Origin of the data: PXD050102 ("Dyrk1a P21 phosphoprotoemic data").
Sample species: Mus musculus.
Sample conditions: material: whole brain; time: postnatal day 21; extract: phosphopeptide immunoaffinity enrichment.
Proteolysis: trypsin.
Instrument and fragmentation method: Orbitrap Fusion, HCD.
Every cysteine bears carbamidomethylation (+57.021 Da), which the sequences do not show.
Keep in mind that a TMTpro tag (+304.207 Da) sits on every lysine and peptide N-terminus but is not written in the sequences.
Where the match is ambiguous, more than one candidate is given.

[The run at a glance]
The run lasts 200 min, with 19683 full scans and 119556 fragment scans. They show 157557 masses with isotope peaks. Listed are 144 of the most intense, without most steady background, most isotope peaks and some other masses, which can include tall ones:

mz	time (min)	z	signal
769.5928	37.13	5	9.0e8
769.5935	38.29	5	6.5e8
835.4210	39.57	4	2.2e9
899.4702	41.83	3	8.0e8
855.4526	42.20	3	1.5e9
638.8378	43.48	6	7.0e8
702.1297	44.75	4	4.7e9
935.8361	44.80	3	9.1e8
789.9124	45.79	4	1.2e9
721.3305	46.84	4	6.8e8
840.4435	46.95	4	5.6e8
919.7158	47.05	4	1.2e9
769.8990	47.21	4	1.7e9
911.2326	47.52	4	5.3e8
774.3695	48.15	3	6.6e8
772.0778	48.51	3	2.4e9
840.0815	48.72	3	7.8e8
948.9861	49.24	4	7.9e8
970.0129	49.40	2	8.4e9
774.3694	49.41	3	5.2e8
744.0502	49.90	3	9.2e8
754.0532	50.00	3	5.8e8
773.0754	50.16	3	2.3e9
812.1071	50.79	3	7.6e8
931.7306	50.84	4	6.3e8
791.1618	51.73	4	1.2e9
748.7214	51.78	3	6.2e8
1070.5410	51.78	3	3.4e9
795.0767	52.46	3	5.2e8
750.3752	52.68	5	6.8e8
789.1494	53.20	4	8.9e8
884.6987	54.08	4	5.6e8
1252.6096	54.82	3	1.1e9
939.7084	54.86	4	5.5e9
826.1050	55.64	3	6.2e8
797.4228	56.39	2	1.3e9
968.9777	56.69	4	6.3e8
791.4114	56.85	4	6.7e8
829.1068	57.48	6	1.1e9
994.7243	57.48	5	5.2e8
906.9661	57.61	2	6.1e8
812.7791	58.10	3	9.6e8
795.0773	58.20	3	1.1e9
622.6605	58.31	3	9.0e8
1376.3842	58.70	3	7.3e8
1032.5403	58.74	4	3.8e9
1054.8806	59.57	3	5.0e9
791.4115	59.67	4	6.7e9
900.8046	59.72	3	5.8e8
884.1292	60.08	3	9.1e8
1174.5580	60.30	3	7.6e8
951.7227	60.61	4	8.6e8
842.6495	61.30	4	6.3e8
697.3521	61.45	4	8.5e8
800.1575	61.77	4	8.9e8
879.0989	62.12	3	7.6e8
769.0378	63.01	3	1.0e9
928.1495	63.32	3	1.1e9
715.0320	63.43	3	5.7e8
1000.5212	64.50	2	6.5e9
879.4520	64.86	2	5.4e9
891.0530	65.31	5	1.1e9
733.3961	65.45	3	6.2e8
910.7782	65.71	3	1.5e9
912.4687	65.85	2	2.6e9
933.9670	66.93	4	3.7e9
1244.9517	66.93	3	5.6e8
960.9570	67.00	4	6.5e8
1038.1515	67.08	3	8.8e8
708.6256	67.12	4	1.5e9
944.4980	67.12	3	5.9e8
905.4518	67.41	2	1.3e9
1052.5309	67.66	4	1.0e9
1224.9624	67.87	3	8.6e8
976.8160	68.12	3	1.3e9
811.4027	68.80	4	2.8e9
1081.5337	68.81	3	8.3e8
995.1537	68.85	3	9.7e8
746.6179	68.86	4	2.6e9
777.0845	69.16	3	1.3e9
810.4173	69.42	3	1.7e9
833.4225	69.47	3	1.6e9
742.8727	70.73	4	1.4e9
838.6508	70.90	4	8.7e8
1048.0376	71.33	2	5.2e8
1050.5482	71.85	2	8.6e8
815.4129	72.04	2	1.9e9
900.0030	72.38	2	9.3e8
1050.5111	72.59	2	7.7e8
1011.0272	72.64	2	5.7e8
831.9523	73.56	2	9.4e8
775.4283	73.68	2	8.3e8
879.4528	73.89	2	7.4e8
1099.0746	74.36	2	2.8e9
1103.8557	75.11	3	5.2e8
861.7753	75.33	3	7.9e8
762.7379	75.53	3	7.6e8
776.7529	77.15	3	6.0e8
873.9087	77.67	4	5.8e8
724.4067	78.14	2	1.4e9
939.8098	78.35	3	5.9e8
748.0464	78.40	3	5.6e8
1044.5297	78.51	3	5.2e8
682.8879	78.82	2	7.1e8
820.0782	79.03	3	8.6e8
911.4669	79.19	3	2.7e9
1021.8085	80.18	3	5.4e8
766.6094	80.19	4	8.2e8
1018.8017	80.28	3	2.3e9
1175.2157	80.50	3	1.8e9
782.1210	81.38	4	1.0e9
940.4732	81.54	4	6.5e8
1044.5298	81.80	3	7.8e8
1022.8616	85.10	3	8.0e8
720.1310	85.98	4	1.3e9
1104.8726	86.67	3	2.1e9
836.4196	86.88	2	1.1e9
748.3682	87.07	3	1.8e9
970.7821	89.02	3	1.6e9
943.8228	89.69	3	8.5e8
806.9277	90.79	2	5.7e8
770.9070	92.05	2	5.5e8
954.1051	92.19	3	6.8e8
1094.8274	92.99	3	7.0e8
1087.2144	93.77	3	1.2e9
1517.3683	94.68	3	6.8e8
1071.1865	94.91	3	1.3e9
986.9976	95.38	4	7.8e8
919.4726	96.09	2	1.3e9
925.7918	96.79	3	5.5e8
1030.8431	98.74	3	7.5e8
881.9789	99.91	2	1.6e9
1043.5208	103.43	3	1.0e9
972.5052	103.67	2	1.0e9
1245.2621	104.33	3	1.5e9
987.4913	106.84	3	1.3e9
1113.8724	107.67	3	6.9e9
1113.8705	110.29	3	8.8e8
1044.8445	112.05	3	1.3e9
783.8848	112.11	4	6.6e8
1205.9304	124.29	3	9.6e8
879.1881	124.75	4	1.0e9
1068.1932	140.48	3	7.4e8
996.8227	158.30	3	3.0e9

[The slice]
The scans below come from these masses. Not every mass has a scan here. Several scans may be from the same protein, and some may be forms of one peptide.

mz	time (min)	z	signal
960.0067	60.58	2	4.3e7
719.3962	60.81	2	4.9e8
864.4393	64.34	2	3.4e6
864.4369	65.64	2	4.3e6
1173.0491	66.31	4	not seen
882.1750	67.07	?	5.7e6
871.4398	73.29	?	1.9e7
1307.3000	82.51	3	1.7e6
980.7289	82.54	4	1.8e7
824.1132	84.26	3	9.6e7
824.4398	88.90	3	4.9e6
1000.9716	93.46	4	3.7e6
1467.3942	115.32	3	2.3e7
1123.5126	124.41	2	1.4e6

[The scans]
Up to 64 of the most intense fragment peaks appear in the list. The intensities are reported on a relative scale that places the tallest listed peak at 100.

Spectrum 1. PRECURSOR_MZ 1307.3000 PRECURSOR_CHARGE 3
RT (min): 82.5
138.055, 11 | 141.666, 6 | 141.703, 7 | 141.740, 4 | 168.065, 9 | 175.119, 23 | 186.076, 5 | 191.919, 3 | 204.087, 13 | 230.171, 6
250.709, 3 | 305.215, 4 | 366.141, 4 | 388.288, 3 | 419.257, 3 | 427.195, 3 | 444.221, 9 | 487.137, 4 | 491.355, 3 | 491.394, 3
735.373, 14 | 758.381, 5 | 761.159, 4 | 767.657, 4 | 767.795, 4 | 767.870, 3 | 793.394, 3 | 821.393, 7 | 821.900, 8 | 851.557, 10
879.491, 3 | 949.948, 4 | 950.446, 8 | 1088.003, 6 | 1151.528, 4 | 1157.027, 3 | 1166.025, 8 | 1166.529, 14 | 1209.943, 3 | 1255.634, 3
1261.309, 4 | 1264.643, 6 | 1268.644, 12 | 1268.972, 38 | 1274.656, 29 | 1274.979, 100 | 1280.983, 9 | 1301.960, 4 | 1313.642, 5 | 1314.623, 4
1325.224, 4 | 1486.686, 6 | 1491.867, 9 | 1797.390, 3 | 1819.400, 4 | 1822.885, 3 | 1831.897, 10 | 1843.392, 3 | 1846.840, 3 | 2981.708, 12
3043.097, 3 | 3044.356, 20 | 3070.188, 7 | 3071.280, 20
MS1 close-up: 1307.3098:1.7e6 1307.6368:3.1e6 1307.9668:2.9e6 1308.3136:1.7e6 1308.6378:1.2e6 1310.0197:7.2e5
Candidates:
#1 NKPSVLEDSS(ph)FEGAEGDRPEVTESINPGDR	about even, 50%
#2 NKPSVLEDS(ph)SFEGAEGDRPEVTESINPGDR	about even, 40%
From: Lysosomal-trafficking regulator (Lyst, P97412)
Peak annotations for the first candidate: 175.119 [y1] | 305.215 [intact tag] | 419.257 [b1] | 427.195 [y4-NH3] | 444.221 [y4] | 735.373 [y13^2+] | 758.381 [y7] | 821.393 [y15^2+] | 821.900 [y15^2+ isotope] | 851.557 [b2] | 949.948 [y18^2+] | 950.446 [y18^2+ isotope] | 1088.003 [y20^2+] | 1166.025 [y22-H3PO4^2+] | 1166.529 [y22-H3PO4^2+ isotope] | 1313.642 [y12] | 1491.867 [b8]

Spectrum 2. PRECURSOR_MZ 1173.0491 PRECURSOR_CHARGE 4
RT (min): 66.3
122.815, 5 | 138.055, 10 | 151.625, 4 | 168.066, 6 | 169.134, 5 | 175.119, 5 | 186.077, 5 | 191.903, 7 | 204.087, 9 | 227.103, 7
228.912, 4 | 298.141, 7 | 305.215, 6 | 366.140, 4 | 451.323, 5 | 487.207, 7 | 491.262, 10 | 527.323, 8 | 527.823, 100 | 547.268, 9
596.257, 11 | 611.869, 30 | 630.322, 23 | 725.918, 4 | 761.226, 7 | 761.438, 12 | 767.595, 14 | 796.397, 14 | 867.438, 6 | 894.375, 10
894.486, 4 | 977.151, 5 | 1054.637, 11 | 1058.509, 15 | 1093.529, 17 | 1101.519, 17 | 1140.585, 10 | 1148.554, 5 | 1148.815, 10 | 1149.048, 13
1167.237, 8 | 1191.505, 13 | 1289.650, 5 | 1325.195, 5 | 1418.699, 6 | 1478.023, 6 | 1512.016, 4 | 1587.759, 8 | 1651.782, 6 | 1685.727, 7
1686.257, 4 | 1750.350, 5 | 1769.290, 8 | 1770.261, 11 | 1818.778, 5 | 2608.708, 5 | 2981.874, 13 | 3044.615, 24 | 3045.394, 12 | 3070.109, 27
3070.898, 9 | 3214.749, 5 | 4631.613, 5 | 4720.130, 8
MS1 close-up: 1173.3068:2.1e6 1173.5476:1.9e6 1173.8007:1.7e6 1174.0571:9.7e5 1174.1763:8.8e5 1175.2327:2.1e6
Candidates:
#1 TKTDPAPMAPPPRGEEEEEEEEDEPVPEAPS(ph)PTQER	highly likely, 90%
From: CAP-Gly domain-containing linker protein 3 (Clip3, B9EHT4)
Peak annotations: 175.119 [y1] | 227.103 [int(EP)] | 298.141 [int(PEA)] | 305.215 [intact tag] | 527.823 [b4^2+] | 547.268 [y10-H3PO4^2+] | 596.257 [y10^2+] | 611.869 [b6^2+] | 630.322 [y5] | 725.918 [b8^2+] | 761.438 [b9^2+] | 796.397 [y7-H3PO4] | 867.438 [y8-H3PO4] | 894.375 [y7] | 977.151 [b21^3+] | 1054.637 [b4] | 1058.509 [b23^3+] | 1093.529 [y10-H3PO4] | 1101.519 [b24^3+] | 1148.554 [prec-H3PO4^4+] | 1148.815 [prec-H3PO4^4+ isotope] | 1191.505 [y10] | 1289.650 [y12-H3PO4] | 1418.699 [y13-H3PO4] | 1651.782 [b24^2+] | 1769.290 [y32-H3PO4^2+]

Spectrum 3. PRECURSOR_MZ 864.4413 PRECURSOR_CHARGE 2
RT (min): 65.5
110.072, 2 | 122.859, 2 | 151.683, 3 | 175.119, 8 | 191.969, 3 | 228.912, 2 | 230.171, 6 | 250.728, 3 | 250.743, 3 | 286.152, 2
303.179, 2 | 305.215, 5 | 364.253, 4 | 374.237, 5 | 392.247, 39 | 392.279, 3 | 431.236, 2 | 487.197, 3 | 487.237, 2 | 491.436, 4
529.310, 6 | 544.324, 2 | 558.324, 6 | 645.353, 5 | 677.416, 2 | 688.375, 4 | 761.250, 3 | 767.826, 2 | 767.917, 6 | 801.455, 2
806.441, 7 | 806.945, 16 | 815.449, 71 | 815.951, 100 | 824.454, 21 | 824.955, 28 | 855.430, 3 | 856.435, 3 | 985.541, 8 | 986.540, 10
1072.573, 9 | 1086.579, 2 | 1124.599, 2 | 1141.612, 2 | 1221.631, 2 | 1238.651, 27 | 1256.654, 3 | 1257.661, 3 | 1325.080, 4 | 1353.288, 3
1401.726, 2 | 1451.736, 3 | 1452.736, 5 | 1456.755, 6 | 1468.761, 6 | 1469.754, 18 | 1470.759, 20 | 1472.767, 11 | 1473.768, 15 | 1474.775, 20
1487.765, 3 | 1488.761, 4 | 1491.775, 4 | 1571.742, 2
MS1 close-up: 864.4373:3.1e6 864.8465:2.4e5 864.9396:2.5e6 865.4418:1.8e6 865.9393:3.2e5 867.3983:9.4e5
Candidates:
#1 SPS(ph)SPSLGSLQQR	highly likely, 90%
From: CAP-Gly domain-containing linker protein 3 (Clip3, B9EHT4)
Peak annotations: 175.119 [y1] | 286.152 [y2-NH3] | 303.179 [y2] | 305.215 [intact tag] | 364.253 [a1] | 392.247 [b1] | 431.236 [y3] | 544.324 [y4] | 558.324 [b3-H3PO4] | 645.353 [b4-H3PO4] | 688.375 [y6] | 801.455 [y7] | 815.449 [prec-H3PO4^2+] | 815.951 [prec-H3PO4^2+ isotope] | 855.430 [prec-H2O^2+] | 985.541 [y9] | 986.540 [y9 isotope] | 1072.573 [y10] | 1086.579 [b9-H3PO4] | 1238.651 [y12-H3PO4]

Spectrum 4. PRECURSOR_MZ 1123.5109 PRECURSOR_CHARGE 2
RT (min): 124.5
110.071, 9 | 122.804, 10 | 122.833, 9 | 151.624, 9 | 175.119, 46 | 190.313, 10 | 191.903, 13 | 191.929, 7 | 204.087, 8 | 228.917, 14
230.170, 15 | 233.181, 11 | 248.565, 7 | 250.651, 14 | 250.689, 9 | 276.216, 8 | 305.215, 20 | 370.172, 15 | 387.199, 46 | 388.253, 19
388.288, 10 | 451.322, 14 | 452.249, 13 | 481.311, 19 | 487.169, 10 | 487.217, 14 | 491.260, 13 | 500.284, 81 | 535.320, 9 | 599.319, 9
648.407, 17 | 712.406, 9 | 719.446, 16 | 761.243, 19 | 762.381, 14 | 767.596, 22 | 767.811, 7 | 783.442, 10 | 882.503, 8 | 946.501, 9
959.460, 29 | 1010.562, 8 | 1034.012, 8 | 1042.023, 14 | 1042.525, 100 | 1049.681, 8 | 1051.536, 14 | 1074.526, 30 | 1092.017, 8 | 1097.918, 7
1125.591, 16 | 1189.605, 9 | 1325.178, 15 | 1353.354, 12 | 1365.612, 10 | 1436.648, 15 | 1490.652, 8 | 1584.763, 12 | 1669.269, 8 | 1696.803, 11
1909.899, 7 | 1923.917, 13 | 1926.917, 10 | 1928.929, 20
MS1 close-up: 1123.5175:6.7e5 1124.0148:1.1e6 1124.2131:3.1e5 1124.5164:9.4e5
Candidates:
#1 M(ox)FLAYQDQS(ph)FDIPDR	almost certain, 99%
From: Lysosomal-trafficking regulator (Lyst, P97412)
Peak annotations: 175.119 [y1] | 305.215 [intact tag] | 370.172 [y3-NH3] | 387.199 [y3] | 452.249 [b1] | 500.284 [y4] | 535.320 [b2-CH4SO] | 599.319 [b2] | 648.407 [b3-CH4SO] | 712.406 [b3] | 719.446 [b4-CH4SO] | 762.381 [y6] | 767.811 [y12^2+] | 783.442 [b4] | 882.503 [b5-CH4SO] | 946.501 [b5] | 959.460 [y8-H3PO4] | 1010.562 [b6-CH4SO] | 1074.526 [prec-H3PO4^2+] | 1125.591 [b7-CH4SO] | 1189.605 [b7] | 1365.612 [y11-H3PO4] | 1436.648 [y12-H3PO4] | 1696.803 [y14-H3PO4]

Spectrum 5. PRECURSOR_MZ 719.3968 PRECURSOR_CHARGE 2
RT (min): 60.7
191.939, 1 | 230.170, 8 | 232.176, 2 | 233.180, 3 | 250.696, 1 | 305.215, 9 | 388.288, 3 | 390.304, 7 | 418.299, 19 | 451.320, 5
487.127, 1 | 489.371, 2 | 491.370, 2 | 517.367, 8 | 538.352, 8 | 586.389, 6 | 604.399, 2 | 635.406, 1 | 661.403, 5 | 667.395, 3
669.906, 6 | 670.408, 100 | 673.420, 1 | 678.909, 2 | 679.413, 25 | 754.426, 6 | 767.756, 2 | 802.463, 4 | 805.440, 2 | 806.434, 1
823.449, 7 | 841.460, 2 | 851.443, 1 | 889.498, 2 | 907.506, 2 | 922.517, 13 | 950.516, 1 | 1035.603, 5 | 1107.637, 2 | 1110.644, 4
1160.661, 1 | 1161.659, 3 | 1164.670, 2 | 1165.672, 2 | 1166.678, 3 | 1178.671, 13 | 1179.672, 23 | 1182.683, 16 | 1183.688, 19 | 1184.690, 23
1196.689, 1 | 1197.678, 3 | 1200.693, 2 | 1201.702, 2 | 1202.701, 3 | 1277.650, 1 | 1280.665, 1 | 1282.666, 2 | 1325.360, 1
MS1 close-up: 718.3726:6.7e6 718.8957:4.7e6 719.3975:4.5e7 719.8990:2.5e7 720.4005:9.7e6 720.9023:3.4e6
Candidates:
#1 LVS(ph)SESK	highly likely, 90%
#2 LVSS(ph)ESK	less likely, 10%
From: Wolframin (Wfs1, P56695)
Peak annotations for the first candidate: 305.215 [intact tag] | 390.304 [a1] | 418.299 [b1] | 451.320 [y1] | 489.371 [a2] | 517.367 [b2] | 538.352 [y2] | 586.389 [b3-H3PO4] | 667.395 [y3] | 670.408 [prec-H3PO4^2+] | 673.420 [b4-H3PO4] | 754.426 [y4] | 802.463 [b5-H3PO4] | 823.449 [y5-H3PO4] | 889.498 [b6-H3PO4] | 922.517 [y6-H3PO4]

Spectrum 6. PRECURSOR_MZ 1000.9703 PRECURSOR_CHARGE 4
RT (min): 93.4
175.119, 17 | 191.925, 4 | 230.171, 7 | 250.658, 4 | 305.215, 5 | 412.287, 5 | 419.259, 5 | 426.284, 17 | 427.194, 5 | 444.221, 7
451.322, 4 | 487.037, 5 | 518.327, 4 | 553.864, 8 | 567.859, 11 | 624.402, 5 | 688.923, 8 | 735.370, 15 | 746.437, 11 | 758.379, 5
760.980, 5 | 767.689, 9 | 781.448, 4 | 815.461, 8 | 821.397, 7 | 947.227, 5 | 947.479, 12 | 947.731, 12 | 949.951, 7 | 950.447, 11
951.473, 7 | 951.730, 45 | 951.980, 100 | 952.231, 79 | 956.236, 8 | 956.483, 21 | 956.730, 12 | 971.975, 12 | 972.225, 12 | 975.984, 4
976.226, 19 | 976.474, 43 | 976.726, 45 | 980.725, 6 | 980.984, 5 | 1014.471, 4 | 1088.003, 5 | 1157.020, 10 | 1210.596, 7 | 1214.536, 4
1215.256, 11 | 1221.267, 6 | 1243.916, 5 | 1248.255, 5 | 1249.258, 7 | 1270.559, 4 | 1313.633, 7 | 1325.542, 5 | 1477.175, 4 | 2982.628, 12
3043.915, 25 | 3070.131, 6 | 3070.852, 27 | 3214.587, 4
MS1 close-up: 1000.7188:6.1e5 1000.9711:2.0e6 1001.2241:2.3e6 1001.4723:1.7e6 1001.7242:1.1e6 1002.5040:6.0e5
Candidates:
#1 NKPSVLEDS(ph)S(ph)FEGAEGDRPEVTESINPGDR as its M+1 isotope	almost certain, 99%
From: Lysosomal-trafficking regulator (Lyst, P97412)
Peak annotations: 175.119 [y1] | 305.215 [intact tag] | 419.259 [b1] | 426.284 [b2^2+] | 427.194 [y4-NH3] | 444.221 [y4] | 518.327 [b4^2+] | 567.859 [b5^2+] | 624.402 [b6^2+] | 688.923 [b7^2+] | 735.370 [y13^2+] | 746.437 [b8^2+] | 758.379 [y7] | 821.397 [y15^2+] | 949.951 [y18^2+] | 950.447 [y18^2+ isotope] | 976.226 [prec-H3PO4^4+] | 976.474 [prec-H3PO4^4+ isotope] | 976.726 [prec-H3PO4^4+ 2nd isotope] | 1014.471 [y19^2+] | 1088.003 [y20^2+] | 1313.633 [y12]

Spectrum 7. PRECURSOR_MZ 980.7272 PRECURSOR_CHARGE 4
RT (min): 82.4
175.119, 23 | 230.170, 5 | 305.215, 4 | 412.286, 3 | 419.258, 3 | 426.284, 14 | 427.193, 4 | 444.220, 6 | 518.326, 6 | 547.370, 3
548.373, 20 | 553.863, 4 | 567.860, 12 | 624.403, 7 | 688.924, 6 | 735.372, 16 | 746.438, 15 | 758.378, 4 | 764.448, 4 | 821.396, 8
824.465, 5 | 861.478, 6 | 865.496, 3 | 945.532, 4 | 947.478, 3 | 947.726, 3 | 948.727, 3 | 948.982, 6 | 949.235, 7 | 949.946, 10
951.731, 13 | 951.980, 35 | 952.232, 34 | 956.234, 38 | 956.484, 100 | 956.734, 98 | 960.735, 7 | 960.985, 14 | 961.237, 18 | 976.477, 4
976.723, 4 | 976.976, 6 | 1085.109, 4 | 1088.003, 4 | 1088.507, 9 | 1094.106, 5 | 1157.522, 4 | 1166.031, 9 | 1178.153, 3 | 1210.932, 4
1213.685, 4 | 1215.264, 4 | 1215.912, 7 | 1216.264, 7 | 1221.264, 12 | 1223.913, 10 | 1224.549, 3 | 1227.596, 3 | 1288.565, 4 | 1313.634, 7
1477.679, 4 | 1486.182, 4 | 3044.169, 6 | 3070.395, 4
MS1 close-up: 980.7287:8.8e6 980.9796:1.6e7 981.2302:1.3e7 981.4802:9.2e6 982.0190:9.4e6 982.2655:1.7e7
Candidates:
#1 NKPSVLEDSS(ph)FEGAEGDRPEVTESINPGDR	more likely than not, 70%
#2 NKPSVLEDS(ph)SFEGAEGDRPEVTESINPGDR	less likely, 30%
From: Lysosomal-trafficking regulator (Lyst, P97412)
Peak annotations for the first candidate: 175.119 [y1] | 305.215 [intact tag] | 419.258 [b1] | 426.284 [b2^2+] | 427.193 [y4-NH3] | 444.220 [y4] | 518.326 [b4^2+] | 567.860 [b5^2+] | 624.403 [b6^2+] | 688.924 [b7^2+] | 735.372 [y13^2+] | 746.438 [b8^2+] | 758.378 [y7] | 821.396 [y15^2+] | 824.465 [b10-H3PO4^2+] | 949.946 [y18^2+] | 956.234 [prec-H3PO4^4+] | 956.484 [prec-H3PO4^4+ isotope] | 956.734 [prec-H3PO4^4+ 2nd isotope] | 976.477 [prec-NH3^4+] | 976.723 [prec-NH3^4+ isotope] | 976.976 [prec-NH3^4+ 2nd isotope] | 1088.003 [y20^2+] | 1088.507 [y20^2+ isotope] | 1166.031 [y22-H3PO4^2+] | 1210.932 [b28^3+] | 1313.634 [y12] | 1486.182 [y28-H3PO4^2+]

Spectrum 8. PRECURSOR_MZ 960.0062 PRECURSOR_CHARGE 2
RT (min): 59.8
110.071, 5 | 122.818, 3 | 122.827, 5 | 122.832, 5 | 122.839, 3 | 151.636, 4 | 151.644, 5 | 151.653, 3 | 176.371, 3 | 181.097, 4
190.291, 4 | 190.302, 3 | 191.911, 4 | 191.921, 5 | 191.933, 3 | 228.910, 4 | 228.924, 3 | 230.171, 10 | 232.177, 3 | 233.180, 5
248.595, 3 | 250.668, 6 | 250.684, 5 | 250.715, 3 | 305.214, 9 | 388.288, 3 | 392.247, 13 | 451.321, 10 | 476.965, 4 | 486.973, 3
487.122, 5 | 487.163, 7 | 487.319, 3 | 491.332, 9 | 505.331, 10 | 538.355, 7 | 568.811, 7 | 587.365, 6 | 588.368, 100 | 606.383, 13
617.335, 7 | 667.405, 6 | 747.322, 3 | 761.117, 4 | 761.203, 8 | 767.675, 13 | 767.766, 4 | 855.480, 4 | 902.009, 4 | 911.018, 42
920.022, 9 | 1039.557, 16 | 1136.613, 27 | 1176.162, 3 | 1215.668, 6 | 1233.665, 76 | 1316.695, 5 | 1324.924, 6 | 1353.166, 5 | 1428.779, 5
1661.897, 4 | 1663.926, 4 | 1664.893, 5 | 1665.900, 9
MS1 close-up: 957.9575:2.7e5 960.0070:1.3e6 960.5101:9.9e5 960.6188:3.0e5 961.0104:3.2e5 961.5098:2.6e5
Candidates:
#1 SLT(ph)PPPSSTESK	almost certain, 99%
From: Transcription factor 20 (Tcf20, Q9EPQ8)
Peak annotations: 305.214 [intact tag] | 392.247 [b1] | 451.321 [y1] | 487.319 [b2-H2O] | 505.331 [b2] | 538.355 [y2] | 568.811 [y8^2+] | 588.368 [b3-H3PO4] | 617.335 [y9^2+] | 855.480 [y5] | 911.018 [prec-H3PO4^2+] | 1039.557 [y7] | 1136.613 [y8] | 1233.665 [y9] | 1316.695 [y10-H3PO4]

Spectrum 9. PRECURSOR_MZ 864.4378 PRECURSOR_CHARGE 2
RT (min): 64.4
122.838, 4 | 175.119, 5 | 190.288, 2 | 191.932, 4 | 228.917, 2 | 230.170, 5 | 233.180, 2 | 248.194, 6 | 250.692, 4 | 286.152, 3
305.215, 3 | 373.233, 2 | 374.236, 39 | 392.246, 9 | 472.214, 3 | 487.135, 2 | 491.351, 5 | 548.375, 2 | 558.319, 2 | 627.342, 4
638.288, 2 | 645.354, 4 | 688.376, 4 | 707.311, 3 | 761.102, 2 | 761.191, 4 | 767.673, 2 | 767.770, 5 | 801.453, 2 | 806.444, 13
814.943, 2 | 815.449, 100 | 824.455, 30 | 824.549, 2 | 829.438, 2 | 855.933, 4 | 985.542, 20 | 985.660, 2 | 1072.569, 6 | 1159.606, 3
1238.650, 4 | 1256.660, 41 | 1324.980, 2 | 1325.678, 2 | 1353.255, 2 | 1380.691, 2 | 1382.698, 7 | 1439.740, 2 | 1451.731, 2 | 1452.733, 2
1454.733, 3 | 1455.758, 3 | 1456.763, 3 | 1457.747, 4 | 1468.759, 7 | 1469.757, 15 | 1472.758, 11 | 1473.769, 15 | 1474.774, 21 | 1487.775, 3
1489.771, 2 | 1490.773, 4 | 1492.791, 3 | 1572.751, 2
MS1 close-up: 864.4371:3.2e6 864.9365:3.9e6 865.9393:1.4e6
The same precursor as scan 3. A modification may sit on another residue here, which would move the fragments between the two sites. The peaks in common include scan 3's y1, y6, y7, y9 and y10.
Candidates:
#1 S(ph)PSSPSLGSLQQR	almost certain, 99%
From: CAP-Gly domain-containing linker protein 3 (Clip3, B9EHT4)
Peak annotations: 175.119 [y1] | 286.152 [y2-NH3] | 305.215 [intact tag] | 472.214 [b1] | 558.319 [b3-H3PO4] | 638.288 [b3-H2O] | 645.354 [b4-H3PO4] | 688.376 [y6] | 801.453 [y7] | 815.449 [prec-H3PO4^2+] | 829.438 [b6-H3PO4] | 855.933 [prec-NH3^2+] | 985.542 [y9] | 1072.569 [y10] | 1159.606 [y11] | 1238.650 [y12-H2O] | 1256.660 [y12]

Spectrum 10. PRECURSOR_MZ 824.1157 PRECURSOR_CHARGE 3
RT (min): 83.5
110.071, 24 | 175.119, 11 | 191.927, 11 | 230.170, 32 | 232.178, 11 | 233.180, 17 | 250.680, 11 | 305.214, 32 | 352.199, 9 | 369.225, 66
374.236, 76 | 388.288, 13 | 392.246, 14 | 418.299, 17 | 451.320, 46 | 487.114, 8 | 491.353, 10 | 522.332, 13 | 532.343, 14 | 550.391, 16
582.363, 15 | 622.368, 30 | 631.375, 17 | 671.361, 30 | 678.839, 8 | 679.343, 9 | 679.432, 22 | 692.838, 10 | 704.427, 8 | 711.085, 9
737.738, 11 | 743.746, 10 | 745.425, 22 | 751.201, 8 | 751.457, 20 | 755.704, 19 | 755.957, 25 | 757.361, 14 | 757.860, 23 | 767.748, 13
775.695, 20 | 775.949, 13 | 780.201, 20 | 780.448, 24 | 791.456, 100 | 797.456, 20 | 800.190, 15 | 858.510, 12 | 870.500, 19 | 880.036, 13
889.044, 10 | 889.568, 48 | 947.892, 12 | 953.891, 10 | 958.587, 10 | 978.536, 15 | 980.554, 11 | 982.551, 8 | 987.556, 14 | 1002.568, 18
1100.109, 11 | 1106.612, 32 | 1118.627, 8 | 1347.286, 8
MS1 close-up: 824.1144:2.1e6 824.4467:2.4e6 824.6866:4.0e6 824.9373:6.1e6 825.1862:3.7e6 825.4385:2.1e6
Candidates:
#1 LNATAS(ph)LEQDKIEPPR	highly likely, 85%
#2 LNAT(ph)ASLEQDKIEPPR	less likely, 5%
From: Wolframin (Wfs1, P56695)
Peak annotations for the first candidate: 175.119 [y1] | 305.214 [intact tag] | 352.199 [y3-NH3] | 369.225 [y3] | 418.299 [b1] | 522.332 [y6^2+] | 532.343 [b2] | 704.427 [b4] | 791.456 [prec-H3PO4^3+] | 1002.568 [b13-H3PO4^2+]

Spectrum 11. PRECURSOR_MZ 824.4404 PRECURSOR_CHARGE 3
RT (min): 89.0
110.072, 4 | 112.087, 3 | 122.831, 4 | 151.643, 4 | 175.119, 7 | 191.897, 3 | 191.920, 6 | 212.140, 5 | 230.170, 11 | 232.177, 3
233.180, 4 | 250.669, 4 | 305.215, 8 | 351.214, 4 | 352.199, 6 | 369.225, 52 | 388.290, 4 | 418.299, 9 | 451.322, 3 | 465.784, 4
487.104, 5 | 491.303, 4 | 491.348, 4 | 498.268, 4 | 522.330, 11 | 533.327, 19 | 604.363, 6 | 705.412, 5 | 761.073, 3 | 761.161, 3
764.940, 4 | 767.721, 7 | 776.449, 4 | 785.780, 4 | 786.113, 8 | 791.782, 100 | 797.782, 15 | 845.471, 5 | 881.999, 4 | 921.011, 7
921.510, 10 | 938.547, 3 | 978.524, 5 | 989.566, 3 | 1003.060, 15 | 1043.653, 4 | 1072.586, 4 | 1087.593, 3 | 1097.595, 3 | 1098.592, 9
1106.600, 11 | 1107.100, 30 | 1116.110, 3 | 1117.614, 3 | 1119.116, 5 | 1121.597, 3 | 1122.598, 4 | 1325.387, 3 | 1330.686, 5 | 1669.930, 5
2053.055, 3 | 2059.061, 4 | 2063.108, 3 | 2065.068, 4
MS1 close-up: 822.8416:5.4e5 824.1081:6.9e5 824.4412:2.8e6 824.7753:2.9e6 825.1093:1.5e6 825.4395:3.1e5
Against scan 10, the neutral mass is about 0.97 Da heavier. Shared peaks include that scan's b1, y1, y3 and y6^2+. Shifted by that mass: scan 10's b2 to 533.327.
Candidates:
#1 LN(deam)AT(ph)ASLEQDKIEPPR	highly likely, 90%
From: Wolframin (Wfs1, P56695)
Peak annotations: 112.087 [immonium R-NH3] | 175.119 [y1] | 305.215 [intact tag] | 351.214 [y3-H2O] | 352.199 [y3-NH3] | 369.225 [y3] | 418.299 [b1] | 498.268 [y4] | 522.330 [y6^2+] | 533.327 [b2] | 604.363 [b3] | 764.940 [y10^2+] | 791.782 [prec-H3PO4^3+] | 845.471 [b6-H3PO4] | 881.999 [b11-H3PO4^2+] | 921.011 [y14-H3PO4^2+] | 921.510 [y14-H3PO4^2+ isotope] | 938.547 [b12-H3PO4^2+] | 978.524 [b12-H2O^2+] | 1003.060 [b13-H3PO4^2+] | 1043.653 [y6] | 1087.593 [b8-H3PO4] | 1330.686 [b10-H3PO4]

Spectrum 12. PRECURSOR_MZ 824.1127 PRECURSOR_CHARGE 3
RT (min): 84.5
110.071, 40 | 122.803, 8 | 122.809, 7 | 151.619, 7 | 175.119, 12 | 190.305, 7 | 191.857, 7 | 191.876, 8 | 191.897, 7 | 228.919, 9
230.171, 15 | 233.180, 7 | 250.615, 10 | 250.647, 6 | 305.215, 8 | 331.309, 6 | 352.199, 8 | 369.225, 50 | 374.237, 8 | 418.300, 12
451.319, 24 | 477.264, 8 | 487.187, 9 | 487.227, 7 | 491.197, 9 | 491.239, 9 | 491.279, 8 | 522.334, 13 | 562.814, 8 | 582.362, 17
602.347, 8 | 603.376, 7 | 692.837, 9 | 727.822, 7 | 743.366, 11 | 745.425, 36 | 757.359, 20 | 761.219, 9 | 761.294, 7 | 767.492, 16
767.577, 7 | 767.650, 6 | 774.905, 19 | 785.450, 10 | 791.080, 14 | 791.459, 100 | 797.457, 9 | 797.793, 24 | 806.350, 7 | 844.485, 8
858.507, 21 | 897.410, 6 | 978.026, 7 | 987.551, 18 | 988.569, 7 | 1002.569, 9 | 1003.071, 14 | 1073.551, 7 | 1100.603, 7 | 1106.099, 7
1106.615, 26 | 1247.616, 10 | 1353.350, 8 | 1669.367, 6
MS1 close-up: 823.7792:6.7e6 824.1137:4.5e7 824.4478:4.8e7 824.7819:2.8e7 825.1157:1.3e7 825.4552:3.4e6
The same precursor as scan 10. A modification may sit on another residue here, which would move the fragments between the two sites. Recurring here: scan 10's b1, y1, y3 and y6^2+.
Candidates:
#1 LNAT(ph)ASLEQDKIEPPR	about even, 55%
#2 LNATAS(ph)LEQDKIEPPR	less likely, 35%
From: Wolframin (Wfs1, P56695)
Peak annotations for the first candidate: 175.119 [y1] | 305.215 [intact tag] | 352.199 [y3-NH3] | 369.225 [y3] | 418.300 [b1] | 522.334 [y6^2+] | 603.376 [b3] | 791.459 [prec-H3PO4^3+] | 844.485 [b6-H3PO4] | 978.026 [b12-H2O^2+] | 1002.569 [b13-H3PO4^2+] | 1003.071 [b13-H3PO4^2+ isotope]

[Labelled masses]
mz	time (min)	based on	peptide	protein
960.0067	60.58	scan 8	SLT(ph)PPPSSTESK	Tcf20
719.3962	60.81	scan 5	LVS(ph)SESK (site uncertain)	Wfs1
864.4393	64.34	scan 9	S(ph)PSSPSLGSLQQR	Clip3
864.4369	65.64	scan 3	SPS(ph)SPSLGSLQQR	Clip3
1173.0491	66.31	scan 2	TKTDPAPMAPPPRGEEEEEEEEDEPVPEAPS(ph)PTQER	Clip3
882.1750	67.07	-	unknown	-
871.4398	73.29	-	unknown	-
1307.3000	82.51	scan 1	NKPSVLEDSS(ph)FEGAEGDRPEVTESINPGDR (site uncertain)	Lyst
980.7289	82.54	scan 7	NKPSVLEDSS(ph)FEGAEGDRPEVTESINPGDR (site uncertain)	Lyst
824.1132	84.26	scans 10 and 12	LNATAS(ph)LEQDKIEPPR (site uncertain)	Wfs1
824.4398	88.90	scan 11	LN(deam)AT(ph)ASLEQDKIEPPR	Wfs1
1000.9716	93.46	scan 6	NKPSVLEDS(ph)S(ph)FEGAEGDRPEVTESINPGDR as its M+1 isotope	Lyst
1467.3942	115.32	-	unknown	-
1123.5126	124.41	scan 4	M(ox)FLAYQDQS(ph)FDIPDR	Lyst

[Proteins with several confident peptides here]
- Scans 1, 4, 6 and 7: 2 peptides of Lysosomal-trafficking regulator (Lyst, P97412). These scans cover residues 1495-1524 and 3243-3257 of its 3788 residues.
- Scans 2, 3 and 9: 2 peptides of CAP-Gly domain-containing linker protein 3 (Clip3, B9EHT4). These scans cover residues 2-37 and 399-411 of its 547 residues.
- Scans 5, 10, 11 and 12: 2 peptides of Wolframin (Wfs1, P56695). These scans cover residues 27-42 and 234-240 of its 890 residues.